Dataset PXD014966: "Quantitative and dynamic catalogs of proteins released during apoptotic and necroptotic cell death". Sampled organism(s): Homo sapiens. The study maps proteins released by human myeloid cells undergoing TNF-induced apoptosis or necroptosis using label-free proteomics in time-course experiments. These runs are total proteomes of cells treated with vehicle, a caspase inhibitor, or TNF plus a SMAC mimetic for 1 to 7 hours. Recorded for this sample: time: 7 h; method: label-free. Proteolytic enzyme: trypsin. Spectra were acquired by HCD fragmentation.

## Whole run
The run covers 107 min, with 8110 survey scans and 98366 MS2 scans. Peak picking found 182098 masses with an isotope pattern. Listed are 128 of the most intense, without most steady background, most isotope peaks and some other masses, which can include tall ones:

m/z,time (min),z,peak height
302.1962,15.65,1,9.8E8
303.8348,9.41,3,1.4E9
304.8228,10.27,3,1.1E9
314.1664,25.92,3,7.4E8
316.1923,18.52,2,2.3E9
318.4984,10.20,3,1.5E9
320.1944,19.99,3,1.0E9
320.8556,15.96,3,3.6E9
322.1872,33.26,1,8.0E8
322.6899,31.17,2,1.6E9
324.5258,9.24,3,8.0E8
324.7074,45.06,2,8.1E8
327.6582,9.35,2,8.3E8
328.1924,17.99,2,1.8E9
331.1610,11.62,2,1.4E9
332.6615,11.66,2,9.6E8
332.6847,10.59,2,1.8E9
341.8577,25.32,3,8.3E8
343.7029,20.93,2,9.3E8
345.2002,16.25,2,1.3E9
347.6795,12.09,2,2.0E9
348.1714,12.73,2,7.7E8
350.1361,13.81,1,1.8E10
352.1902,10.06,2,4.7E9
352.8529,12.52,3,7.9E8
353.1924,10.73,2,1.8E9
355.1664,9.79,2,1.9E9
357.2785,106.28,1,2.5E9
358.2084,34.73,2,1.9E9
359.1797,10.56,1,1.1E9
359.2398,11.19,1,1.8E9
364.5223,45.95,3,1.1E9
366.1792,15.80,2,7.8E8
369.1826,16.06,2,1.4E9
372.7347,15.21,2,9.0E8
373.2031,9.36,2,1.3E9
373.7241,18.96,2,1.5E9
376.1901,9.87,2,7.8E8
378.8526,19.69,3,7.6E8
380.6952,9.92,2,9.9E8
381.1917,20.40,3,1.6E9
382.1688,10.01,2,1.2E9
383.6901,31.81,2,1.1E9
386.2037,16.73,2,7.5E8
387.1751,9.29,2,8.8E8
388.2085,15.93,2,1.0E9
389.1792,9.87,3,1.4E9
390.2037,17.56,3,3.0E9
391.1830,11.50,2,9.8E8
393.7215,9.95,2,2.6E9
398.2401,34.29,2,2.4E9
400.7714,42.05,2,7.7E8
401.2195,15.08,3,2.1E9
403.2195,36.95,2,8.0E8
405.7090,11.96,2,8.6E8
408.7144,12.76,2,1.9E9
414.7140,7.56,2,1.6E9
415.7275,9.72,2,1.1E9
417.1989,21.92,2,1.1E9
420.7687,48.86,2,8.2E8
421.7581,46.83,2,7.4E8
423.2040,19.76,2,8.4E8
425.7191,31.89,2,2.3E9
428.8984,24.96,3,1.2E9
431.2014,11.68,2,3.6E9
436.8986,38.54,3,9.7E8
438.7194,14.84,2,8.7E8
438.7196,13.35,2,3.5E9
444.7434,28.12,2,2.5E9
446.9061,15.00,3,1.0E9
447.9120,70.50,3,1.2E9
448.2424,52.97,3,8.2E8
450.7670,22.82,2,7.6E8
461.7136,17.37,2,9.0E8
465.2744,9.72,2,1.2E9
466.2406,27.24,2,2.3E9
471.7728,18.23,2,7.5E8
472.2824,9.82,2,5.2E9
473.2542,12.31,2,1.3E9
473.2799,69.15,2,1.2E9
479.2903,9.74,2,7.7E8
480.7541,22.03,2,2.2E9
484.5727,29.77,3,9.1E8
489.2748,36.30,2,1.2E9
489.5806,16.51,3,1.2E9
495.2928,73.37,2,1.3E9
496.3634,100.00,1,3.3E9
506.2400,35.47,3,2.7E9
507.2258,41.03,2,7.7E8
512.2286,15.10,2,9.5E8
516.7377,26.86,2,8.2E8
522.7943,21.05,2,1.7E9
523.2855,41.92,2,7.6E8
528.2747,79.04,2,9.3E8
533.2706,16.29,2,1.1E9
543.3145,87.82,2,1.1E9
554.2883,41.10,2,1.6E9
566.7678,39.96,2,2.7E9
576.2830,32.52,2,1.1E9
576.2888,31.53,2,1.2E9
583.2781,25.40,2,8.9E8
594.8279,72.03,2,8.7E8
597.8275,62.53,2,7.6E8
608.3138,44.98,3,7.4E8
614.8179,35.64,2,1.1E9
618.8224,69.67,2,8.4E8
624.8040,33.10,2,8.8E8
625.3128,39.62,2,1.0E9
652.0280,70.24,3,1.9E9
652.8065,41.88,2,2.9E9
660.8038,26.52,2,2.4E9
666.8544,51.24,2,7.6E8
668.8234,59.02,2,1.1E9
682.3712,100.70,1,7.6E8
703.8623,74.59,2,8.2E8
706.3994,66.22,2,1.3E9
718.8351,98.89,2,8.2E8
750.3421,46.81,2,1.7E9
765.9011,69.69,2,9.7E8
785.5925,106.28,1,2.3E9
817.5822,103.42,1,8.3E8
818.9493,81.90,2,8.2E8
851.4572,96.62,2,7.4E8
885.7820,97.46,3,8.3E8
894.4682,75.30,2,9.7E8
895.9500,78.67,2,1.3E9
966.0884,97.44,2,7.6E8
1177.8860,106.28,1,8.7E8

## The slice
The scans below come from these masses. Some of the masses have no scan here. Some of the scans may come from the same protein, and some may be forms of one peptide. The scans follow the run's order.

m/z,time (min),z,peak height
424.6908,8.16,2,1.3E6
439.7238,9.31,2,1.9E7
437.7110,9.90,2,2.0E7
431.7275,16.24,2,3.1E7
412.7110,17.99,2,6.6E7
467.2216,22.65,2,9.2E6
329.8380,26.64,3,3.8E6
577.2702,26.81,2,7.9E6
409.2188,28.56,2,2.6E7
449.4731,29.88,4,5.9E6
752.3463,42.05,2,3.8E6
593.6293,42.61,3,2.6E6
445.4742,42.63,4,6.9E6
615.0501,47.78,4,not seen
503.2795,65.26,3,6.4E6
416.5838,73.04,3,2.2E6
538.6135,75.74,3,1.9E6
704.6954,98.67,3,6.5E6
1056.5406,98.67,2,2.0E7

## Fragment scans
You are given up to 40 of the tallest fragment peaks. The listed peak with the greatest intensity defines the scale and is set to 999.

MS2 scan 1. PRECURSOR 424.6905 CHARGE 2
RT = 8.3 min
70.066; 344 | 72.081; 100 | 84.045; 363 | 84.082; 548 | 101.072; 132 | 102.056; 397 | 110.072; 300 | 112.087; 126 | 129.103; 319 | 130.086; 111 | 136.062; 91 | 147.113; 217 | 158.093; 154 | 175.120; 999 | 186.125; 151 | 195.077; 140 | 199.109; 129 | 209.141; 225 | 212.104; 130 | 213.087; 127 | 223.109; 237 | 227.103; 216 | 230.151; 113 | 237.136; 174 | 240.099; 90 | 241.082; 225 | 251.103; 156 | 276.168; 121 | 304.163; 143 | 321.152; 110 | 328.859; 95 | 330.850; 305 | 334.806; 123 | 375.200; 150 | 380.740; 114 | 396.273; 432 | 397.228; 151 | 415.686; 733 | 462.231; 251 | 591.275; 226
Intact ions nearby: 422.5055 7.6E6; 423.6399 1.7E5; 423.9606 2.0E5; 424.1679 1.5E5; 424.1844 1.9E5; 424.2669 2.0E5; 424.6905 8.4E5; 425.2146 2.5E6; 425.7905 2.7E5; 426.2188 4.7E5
Assignment: QEESAER (99%)
From: Selenocysteine-specific elongation factor (EEFSEC, P57772)
Fragment matches:
mz,ion
84.045,imm(E-H2O)
101.072,a1
102.056,imm(E)
112.087,imm(R-NH3)
158.093,y1-NH3
175.120,y1
223.109,y4-NH3++
240.099,b2-H2O
241.082,b2-NH3
304.163,y2
375.200,y3
415.686,precursor-H2O++
462.231,y4
591.275,y5

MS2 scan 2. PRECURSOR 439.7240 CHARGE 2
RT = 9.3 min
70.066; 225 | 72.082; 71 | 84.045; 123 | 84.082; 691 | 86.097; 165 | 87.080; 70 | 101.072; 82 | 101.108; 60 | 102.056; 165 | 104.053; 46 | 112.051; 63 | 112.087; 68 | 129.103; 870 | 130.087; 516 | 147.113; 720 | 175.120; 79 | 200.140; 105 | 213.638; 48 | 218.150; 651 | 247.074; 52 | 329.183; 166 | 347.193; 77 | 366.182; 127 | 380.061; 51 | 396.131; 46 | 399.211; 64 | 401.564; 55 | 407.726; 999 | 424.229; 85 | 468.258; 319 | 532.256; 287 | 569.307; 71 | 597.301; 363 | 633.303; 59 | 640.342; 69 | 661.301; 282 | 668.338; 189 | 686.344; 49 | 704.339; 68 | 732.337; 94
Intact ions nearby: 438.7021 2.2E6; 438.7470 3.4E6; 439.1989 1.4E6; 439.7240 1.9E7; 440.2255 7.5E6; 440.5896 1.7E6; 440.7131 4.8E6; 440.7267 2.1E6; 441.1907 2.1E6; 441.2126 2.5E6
Assignment: RLM(+15.99)DEAK (98%)
From: Lymphokine-activated killer T-cell-originated protein kinase (PBK, Q96KB5)
Fragment matches:
mz,ion
84.045,imm(E-H2O)
84.082,imm(K-NH3)
86.097,imm(L/I)
101.108,imm(K)
102.056,imm(E)
104.053,imm(M)
112.087,imm(R-NH3)
129.103,y1-H2O
130.087,y1-NH3
147.113,y1
200.140,y2-H2O
218.150,y2
329.183,y3-H2O
347.193,y3
407.726,precursor-CH4SO++
468.258,b4-CH4SO
532.256,b4
597.301,b5-CH4SO
633.303,a5
661.301,b5
668.338,b6-CH4SO
704.339,a6
732.337,b6

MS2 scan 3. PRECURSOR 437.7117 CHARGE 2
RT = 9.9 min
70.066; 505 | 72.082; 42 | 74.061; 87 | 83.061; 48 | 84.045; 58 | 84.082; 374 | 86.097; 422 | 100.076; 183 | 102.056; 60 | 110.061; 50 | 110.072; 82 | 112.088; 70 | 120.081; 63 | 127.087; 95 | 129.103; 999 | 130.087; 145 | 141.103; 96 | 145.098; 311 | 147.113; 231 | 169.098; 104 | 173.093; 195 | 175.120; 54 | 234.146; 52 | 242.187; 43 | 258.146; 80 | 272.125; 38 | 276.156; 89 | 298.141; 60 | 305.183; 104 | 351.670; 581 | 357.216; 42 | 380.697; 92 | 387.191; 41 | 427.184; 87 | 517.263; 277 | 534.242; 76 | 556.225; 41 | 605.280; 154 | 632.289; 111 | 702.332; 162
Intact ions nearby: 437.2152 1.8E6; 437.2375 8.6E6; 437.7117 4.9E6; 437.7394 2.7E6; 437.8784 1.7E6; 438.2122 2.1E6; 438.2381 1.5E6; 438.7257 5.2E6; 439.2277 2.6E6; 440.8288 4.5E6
Assignment: ATPAEEEK (98%)
From: Periodic tryptophan protein 2 homolog (PWP2, Q15269)
Fragment matches:
mz,ion
70.066,imm(P)
74.061,imm(T)
84.045,imm(E-H2O)
84.082,imm(K-NH3)
102.056,imm(E)
129.103,y1-H2O
130.087,y1-NH3
141.103,internal-PA-CO
145.098,a2
147.113,y1
169.098,internal-PA
173.093,b2
258.146,y2-H2O
276.156,y2
298.141,internal-PAE
351.670,y6++
387.191,y3-H2O
427.184,internal-PAEE
534.242,y4
556.225,internal-PAEEE
605.280,y5
702.332,y6

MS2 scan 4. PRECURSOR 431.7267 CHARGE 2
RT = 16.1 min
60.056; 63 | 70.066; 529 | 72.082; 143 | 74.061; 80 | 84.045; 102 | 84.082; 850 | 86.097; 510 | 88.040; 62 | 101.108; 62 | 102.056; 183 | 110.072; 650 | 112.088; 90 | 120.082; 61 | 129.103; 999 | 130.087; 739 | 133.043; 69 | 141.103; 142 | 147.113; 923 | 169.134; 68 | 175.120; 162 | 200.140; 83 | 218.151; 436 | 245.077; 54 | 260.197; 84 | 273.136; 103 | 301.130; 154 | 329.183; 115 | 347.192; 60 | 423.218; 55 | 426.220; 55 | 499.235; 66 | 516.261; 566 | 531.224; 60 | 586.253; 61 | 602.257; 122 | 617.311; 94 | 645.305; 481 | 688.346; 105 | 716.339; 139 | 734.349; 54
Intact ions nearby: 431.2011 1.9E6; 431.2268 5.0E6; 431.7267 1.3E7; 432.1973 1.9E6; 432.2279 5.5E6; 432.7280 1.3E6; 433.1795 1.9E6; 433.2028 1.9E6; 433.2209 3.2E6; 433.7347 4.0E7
Against scan 2, this peptide measures about 15.99 Da lighter. The peaks in common include scan 2's y1, y2 and y3. Shifted by that mass: that scan's b4 to 516.261, b5 to 645.305, b6 to 716.339.
Assignment: RLMDEAK (95%)
From: Lymphokine-activated killer T-cell-originated protein kinase (PBK, Q96KB5)
Fragment matches:
mz,ion
84.045,imm(E-H2O)
84.082,imm(K-NH3)
86.097,imm(L/I)
88.040,imm(D)
101.108,imm(K)
102.056,imm(E)
112.088,imm(R-NH3)
129.103,y1-H2O
130.087,y1-NH3
147.113,y1
200.140,y2-H2O
218.151,y2
245.077,internal-DE
329.183,y3-H2O
347.192,y3
423.218,precursor-NH3++
499.235,b4-NH3
516.261,b4
617.311,a5
645.305,b5
688.346,a6
716.339,b6

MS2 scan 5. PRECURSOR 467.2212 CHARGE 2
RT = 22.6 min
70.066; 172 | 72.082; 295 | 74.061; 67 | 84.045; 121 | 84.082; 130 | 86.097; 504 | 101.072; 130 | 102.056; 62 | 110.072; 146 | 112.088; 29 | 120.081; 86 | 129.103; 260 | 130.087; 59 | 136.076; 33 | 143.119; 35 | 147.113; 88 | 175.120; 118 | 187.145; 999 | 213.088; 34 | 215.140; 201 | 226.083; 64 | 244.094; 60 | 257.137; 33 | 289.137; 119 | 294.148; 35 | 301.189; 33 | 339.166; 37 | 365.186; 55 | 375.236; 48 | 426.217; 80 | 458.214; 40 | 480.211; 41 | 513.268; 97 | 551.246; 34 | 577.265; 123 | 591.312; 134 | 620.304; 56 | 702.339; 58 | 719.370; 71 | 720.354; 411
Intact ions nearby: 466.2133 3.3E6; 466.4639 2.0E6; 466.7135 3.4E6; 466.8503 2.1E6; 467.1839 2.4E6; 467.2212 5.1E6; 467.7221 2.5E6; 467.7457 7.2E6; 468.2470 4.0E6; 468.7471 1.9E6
Assignment: QDLPDAM(+15.99)K (99%)
From: ADP-ribosylation factor 6 (ARF6, P62330)
Fragment matches:
mz,ion
70.066,imm(P)
84.045,imm(Q-NH3)
84.082,imm(K-NH3)
86.097,imm(L/I)
101.072,a1
129.103,y1-H2O
130.087,y1-NH3
147.113,y1
226.083,b2-H2O
244.094,b2
257.137,y5-CH4SO++
289.137,y5++
294.148,y2
301.189,y3-CH4SO
339.166,b3-H2O
365.186,y3
458.214,precursor-H2O++
480.211,y4
513.268,y5-CH4SO
551.246,b5-H2O
577.265,y5

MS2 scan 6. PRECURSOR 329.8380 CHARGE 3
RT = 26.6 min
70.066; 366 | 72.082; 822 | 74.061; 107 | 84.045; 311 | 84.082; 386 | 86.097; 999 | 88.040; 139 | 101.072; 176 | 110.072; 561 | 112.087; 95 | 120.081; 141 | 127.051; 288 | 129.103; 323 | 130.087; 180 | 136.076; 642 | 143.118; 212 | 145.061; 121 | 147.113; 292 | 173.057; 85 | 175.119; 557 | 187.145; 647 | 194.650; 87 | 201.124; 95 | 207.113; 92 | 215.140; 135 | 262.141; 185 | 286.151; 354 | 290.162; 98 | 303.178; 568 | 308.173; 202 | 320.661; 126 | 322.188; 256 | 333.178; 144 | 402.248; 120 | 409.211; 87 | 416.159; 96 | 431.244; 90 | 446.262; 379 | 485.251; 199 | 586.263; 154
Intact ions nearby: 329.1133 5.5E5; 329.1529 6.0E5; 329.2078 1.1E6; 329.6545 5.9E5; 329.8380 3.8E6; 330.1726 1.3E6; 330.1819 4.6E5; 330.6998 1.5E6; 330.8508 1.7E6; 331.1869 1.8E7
Assignment: GLHYDVQR (98%)
From: 5'-nucleotidase domain-containing protein 3 (NT5DC3, Q86UY8)
Fragment matches:
mz,ion
72.082,imm(V)
84.045,imm(Q-NH3)
86.097,imm(L/I)
88.040,imm(D)
101.072,imm(Q)
110.072,imm(H)
112.087,imm(R-NH3)
136.076,imm(Y)
143.118,a2
175.119,y1
286.151,y2-NH3
290.162,b3-H2O
303.178,y2
308.173,b3
402.248,y3
416.159,internal-HYD
586.263,b5

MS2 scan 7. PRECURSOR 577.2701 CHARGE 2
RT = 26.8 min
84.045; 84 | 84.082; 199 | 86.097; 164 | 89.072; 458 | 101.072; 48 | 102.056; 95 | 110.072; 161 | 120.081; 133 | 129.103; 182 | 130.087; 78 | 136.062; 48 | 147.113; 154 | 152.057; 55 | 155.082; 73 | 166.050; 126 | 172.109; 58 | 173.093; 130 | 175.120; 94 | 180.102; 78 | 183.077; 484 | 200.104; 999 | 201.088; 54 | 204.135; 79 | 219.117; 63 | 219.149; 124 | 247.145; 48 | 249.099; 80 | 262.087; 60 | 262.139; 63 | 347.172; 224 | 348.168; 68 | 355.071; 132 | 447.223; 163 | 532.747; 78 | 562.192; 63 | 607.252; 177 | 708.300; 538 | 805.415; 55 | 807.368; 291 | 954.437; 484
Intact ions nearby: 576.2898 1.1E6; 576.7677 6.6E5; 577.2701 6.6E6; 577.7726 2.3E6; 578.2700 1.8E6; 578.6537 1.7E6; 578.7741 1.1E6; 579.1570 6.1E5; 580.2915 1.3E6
Assignment: AQFVTC(+57.02)GQDK (99%)
From: Echinoderm microtubule-associated protein-like 2 (EML2, O95834)
Fragment matches:
mz,ion
84.045,imm(Q-NH3)
84.082,imm(K-NH3)
101.072,imm(Q)
120.081,imm(F)
129.103,y1-H2O
130.087,y1-NH3
147.113,y1
172.109,a2
183.077,b2-NH3
200.104,b2
219.149,internal-FV-CO
247.145,internal-FV
262.087,internal-TC(+57.02)
262.139,y2
347.172,b3
447.223,y4
532.747,y9-H2O++
607.252,y5
708.300,y6
807.368,y7
954.437,y8

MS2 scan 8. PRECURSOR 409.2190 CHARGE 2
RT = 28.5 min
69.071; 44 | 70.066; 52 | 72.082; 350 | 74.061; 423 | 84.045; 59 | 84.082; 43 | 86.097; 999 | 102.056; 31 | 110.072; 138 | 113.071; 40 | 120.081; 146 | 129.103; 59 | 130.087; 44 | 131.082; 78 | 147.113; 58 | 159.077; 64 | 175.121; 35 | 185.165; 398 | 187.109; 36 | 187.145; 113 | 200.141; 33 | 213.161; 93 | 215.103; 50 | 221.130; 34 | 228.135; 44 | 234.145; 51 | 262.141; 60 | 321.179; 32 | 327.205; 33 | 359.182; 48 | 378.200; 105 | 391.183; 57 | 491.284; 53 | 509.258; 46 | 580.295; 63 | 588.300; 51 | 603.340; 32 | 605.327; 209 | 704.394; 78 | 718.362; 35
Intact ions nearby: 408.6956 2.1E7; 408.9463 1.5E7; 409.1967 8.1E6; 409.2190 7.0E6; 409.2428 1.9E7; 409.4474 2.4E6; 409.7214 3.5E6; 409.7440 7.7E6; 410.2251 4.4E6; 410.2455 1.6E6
Assignment: VDVLEDK (35%); VDVIEDK (35%)
The sequence fits with Ile and with Leu.
From: L-lactate dehydrogenase A chain (LDHA, P00338) (or a close relative), if the peptide is right
Fragment matches for the leading candidate:
mz,ion
72.082,imm(V)
84.045,imm(E-H2O)
84.082,imm(K-NH3)
86.097,imm(L/I)
102.056,imm(E)
129.103,y1-H2O
130.087,y1-NH3
147.113,y1
187.109,a2
215.103,b2
262.141,y2
391.183,y3
603.340,y5
718.362,y6

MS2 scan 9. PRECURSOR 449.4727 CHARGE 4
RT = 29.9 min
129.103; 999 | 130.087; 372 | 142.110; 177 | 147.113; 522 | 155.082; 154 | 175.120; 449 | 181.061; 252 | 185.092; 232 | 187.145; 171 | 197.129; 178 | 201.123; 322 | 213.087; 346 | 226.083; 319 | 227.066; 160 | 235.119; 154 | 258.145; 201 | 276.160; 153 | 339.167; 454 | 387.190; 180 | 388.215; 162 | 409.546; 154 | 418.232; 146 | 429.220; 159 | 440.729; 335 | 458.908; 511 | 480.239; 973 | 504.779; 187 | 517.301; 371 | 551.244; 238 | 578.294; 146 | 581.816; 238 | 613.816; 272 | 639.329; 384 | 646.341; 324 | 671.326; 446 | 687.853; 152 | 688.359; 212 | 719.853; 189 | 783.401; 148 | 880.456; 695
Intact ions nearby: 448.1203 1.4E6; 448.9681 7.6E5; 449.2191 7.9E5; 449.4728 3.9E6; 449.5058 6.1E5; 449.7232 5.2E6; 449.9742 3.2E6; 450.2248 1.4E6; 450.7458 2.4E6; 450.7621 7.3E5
Assignment: QDLPDAM(+15.99)KPHEIQEK (99%)
From: ADP-ribosylation factor 6 (ARF6, P62330)
Fragment matches:
mz,ion
129.103,y1-H2O
130.087,y1-NH3
147.113,y1
185.092,internal-PD-CO
213.087,internal-PD
226.083,b2-H2O
227.066,b2-NH3
235.119,internal-PH
258.145,y2-H2O
276.160,y2
339.167,b3-H2O
387.190,y3-NH3
409.546,y10+++
440.729,y7++
480.239,y12+++
504.779,y8++
517.301,y4
551.244,b5-H2O
578.294,y9++
581.816,y10-CH4SO++
613.816,y10++
639.329,y11-CH4SO++
646.341,y5
671.326,y11++
687.853,y12-CH4SO++
688.359,y12-CH4SO++ M+1
719.853,y12++
783.401,y6
880.456,y7

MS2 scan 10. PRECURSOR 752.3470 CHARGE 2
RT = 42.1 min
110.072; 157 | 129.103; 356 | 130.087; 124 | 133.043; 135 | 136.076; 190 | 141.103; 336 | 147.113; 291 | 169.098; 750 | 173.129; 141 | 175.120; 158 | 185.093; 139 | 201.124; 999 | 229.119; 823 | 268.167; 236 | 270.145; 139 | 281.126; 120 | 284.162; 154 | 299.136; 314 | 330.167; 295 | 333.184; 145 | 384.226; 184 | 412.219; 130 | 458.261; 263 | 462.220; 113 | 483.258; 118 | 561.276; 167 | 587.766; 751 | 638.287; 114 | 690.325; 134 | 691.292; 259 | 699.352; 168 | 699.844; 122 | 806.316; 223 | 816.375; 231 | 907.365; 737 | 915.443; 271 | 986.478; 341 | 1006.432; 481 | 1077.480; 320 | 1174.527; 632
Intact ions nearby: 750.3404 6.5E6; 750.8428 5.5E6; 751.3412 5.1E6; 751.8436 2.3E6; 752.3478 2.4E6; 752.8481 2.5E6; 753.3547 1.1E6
Assignment: DLTPAVTDNDEADK (99%)
From: Selenocysteine-specific elongation factor (EEFSEC, P57772)
Fragment matches:
mz,ion
129.103,y1-H2O
130.087,y1-NH3
141.103,internal-PA-CO
147.113,y1
169.098,internal-PA
201.124,a2
229.119,b2
268.167,internal-PAV
270.145,internal-TPA
330.167,b3
462.220,y4
587.766,y11++
638.287,y12++
691.292,y6
806.316,y7
907.365,y8
1006.432,y9
1077.480,y10
1174.527,y11

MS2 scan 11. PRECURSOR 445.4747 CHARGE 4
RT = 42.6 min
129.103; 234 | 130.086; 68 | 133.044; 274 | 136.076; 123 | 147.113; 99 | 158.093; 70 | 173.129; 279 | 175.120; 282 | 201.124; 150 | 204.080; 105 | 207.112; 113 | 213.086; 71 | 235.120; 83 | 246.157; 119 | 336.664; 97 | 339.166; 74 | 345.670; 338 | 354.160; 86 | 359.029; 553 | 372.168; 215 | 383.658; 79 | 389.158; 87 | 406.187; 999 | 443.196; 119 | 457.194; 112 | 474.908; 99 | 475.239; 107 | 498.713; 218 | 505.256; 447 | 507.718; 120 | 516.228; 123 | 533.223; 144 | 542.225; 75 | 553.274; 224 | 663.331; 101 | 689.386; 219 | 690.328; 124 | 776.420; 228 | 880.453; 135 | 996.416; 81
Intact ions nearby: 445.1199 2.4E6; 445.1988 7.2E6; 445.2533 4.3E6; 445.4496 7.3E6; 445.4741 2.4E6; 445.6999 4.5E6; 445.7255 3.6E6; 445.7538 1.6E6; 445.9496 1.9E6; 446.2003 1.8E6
Against scan 9, this peptide measures about 15.99 Da lighter. Shared peaks include that scan's y1 and y7. Shifted by that mass, divided by the ion's charge: scan 9's y11++ to 663.331, y12+++ to 474.908.
Assignment: QDLPDAMKPHEIQEK (90%)
From: ADP-ribosylation factor 6 (ARF6, P62330)
Fragment matches:
mz,ion
129.103,y1-H2O
130.086,y1-NH3
147.113,y1
339.166,b3-H2O
474.908,y12+++
475.239,y12+++ M+1
663.331,y11++
880.453,y7

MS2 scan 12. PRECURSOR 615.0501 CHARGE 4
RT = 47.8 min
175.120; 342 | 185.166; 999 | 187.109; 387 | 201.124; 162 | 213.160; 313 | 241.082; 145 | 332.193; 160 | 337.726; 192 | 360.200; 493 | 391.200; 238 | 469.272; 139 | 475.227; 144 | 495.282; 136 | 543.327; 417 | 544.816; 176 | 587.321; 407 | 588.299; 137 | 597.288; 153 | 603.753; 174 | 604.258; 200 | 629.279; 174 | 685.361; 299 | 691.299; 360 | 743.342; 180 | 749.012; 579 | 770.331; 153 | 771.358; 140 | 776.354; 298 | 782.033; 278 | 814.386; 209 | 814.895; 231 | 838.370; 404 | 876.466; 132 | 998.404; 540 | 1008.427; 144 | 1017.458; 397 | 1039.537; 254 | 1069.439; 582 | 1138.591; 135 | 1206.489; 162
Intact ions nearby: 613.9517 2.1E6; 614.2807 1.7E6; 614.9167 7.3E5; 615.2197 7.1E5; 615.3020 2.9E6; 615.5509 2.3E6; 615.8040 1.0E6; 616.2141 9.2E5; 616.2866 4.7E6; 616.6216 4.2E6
Assignment: LVVRPHTDAVYHAC(+57.02)FSEDGQR (99%)
From: Apoptotic protease-activating factor 1 (APAF1, O14727)
Fragment matches:
mz,ion
175.120,y1
185.166,a2
213.160,b2
360.200,y3
475.227,y4
495.282,b9++
544.816,b10++
603.753,y10++
604.258,y10++ M+1
691.299,y6
749.012,y19+++
770.331,y13++
782.033,y20+++
838.370,y7
998.404,y8
1069.439,y9
1206.489,y10

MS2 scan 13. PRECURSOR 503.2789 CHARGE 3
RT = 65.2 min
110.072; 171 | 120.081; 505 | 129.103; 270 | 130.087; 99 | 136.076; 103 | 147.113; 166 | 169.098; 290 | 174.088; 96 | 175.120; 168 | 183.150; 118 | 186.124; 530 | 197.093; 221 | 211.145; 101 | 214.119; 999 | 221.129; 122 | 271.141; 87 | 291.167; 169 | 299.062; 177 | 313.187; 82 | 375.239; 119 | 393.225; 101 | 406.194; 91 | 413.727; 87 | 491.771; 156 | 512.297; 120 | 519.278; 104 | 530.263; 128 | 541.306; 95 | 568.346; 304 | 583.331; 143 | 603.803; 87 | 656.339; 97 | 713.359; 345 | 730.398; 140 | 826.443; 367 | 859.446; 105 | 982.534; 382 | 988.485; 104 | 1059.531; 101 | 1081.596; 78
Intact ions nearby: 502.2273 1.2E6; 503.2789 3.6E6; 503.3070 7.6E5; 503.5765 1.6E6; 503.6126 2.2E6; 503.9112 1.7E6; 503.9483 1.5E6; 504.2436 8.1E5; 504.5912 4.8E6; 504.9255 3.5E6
Assignment: VNVNVGVLGHIDSGK (99%)
From: Selenocysteine-specific elongation factor (EEFSEC, P57772)
Fragment matches:
mz,ion
110.072,imm(H)
129.103,y1-H2O
130.087,y1-NH3
147.113,y1
186.124,a2
197.093,b2-NH3
214.119,b2
271.141,internal-NVG
291.167,y3
313.187,b3
406.194,y4
413.727,y8++
491.771,y10++
519.278,y5
541.306,y11++
656.339,y6
713.359,y7
826.443,y8
982.534,y10
1081.596,y11

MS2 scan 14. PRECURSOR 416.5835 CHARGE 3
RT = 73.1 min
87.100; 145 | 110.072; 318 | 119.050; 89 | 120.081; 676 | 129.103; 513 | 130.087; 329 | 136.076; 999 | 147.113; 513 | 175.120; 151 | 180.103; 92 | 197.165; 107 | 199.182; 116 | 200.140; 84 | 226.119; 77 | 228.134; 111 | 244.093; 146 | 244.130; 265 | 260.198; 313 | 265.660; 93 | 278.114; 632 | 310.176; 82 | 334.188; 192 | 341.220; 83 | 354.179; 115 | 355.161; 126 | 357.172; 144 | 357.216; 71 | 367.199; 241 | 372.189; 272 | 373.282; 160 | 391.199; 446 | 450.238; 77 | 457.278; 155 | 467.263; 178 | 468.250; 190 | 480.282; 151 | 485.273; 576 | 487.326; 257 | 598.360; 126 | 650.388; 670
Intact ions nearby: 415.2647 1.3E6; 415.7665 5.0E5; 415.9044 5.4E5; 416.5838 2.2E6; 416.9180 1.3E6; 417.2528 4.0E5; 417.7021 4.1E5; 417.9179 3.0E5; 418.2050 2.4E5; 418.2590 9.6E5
Assignment: KDQLIYNLLK (99%)
From: L-lactate dehydrogenase A chain (LDHA, P00338)
Fragment matches:
mz,ion
129.103,y1-H2O
130.087,y1-NH3
136.076,imm(Y)
147.113,y1
200.140,internal-NL-CO
226.119,b2-H2O
228.134,internal-NL
244.093,internal-DQ
244.130,b2
260.198,y2
278.114,internal-YN
341.220,internal-NLL
354.179,b3-H2O
355.161,b3-NH3
372.189,b3
373.282,y3
391.199,internal-IYN
457.278,a4
467.263,b4-H2O
468.250,b4-NH3
485.273,b4
487.326,y4
598.360,b5
650.388,y5

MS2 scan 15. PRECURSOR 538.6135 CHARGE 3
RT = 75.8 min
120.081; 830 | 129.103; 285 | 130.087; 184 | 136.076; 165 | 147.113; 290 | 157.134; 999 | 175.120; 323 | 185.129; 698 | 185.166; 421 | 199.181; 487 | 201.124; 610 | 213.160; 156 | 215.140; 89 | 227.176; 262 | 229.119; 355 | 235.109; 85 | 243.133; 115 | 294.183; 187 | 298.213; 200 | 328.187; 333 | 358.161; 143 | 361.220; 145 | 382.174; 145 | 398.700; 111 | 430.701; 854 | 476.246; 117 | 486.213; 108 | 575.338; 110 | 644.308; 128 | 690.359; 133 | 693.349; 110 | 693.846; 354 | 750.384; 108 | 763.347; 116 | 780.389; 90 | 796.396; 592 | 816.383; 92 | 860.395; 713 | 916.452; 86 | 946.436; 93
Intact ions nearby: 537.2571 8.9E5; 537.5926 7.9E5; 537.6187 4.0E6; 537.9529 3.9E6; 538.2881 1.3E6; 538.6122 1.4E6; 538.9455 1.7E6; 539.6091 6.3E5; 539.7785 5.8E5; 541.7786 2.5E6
Assignment: LQEVEVPEDFGPVR (90%)
From: Echinoderm microtubule-associated protein-like 2 (EML2, O95834)
Fragment matches:
mz,ion
120.081,imm(F)
175.120,y1
575.338,y5
690.359,y6
916.452,y8

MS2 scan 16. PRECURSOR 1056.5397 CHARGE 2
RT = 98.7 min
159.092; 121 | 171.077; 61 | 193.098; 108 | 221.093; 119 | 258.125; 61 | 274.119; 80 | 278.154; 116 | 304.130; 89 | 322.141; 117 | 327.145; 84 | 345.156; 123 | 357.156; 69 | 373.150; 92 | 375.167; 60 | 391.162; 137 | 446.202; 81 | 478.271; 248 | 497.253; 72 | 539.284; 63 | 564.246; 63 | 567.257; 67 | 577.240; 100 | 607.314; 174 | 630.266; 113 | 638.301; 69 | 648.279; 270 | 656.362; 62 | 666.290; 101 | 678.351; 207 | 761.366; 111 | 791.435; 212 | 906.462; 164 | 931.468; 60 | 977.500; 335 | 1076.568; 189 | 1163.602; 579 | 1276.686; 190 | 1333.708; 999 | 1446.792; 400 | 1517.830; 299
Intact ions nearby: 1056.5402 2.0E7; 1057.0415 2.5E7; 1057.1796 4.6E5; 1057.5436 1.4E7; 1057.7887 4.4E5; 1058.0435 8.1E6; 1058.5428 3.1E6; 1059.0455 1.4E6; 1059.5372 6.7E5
Assignment: GYTSWAIGLSVADLAESIMK (99%)
From: L-lactate dehydrogenase A chain (LDHA, P00338)
Fragment matches:
mz,ion
159.092,imm(W)
193.098,a2
221.093,b2
258.125,internal-WA
274.119,internal-SW
278.154,y2
304.130,b3-H2O
322.141,b3
327.145,internal-SWA-H2O
345.156,internal-SWA
357.156,internal-TSW-H2O
375.167,internal-TSW
391.162,b4-H2O
446.202,internal-TSWA
478.271,y4
577.240,b5-H2O
607.314,y5
648.279,b6-H2O
666.290,b6
678.351,y6
761.366,b7-H2O
791.435,y7
906.462,y8
931.468,b9-H2O
977.500,y9
1076.568,y10
1163.602,y11
1276.686,y12
1333.708,y13
1446.792,y14
1517.830,y15

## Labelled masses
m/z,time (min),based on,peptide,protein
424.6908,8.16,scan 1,QEESAER,EEFSEC
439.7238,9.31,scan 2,RLM(+15.99)DEAK,PBK
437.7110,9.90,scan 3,ATPAEEEK,PWP2
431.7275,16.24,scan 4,RLMDEAK,PBK
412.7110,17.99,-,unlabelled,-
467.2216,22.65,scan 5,QDLPDAM(+15.99)K,ARF6
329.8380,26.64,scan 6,GLHYDVQR,NT5DC3
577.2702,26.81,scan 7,AQFVTC(+57.02)GQDK,EML2
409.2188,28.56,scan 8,VDVLEDK (only a guess),"LDHA (or a close relative), if the peptide is right"
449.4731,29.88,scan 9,QDLPDAM(+15.99)KPHEIQEK,ARF6
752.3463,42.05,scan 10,DLTPAVTDNDEADK,EEFSEC
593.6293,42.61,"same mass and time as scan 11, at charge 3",QDLPDAMKPHEIQEK,ARF6
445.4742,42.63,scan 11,QDLPDAMKPHEIQEK,ARF6
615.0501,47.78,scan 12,LVVRPHTDAVYHAC(+57.02)FSEDGQR,APAF1
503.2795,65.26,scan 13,VNVNVGVLGHIDSGK,EEFSEC
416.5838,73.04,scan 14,KDQLIYNLLK,LDHA
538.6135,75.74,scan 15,LQEVEVPEDFGPVR,EML2
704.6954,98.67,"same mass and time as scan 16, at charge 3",GYTSWAIGLSVADLAESIMK,LDHA
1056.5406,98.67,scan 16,GYTSWAIGLSVADLAESIMK,LDHA

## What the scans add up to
- Scans 1, 10 and 13: 3 peptides of Selenocysteine-specific elongation factor (EEFSEC, P57772). These scans cover residues 6-20, 383-396 and 562-568 of its 596 residues.
- Scans 5, 9 and 11: 2 peptides of ADP-ribosylation factor 6 (ARF6, P62330). These scans cover residues 124-138 of its 175 residues.
- Scans 7 and 15: 2 peptides of Echinoderm microtubule-associated protein-like 2 (EML2, O95834). These scans cover residues 328-341 and 390-399 of its 649 residues.
- Scans 14 and 16: 2 peptides of L-lactate dehydrogenase A chain (LDHA, P00338). These scans cover residues 5-14 and 246-265 of its 332 residues. Scan 8 may belong here too.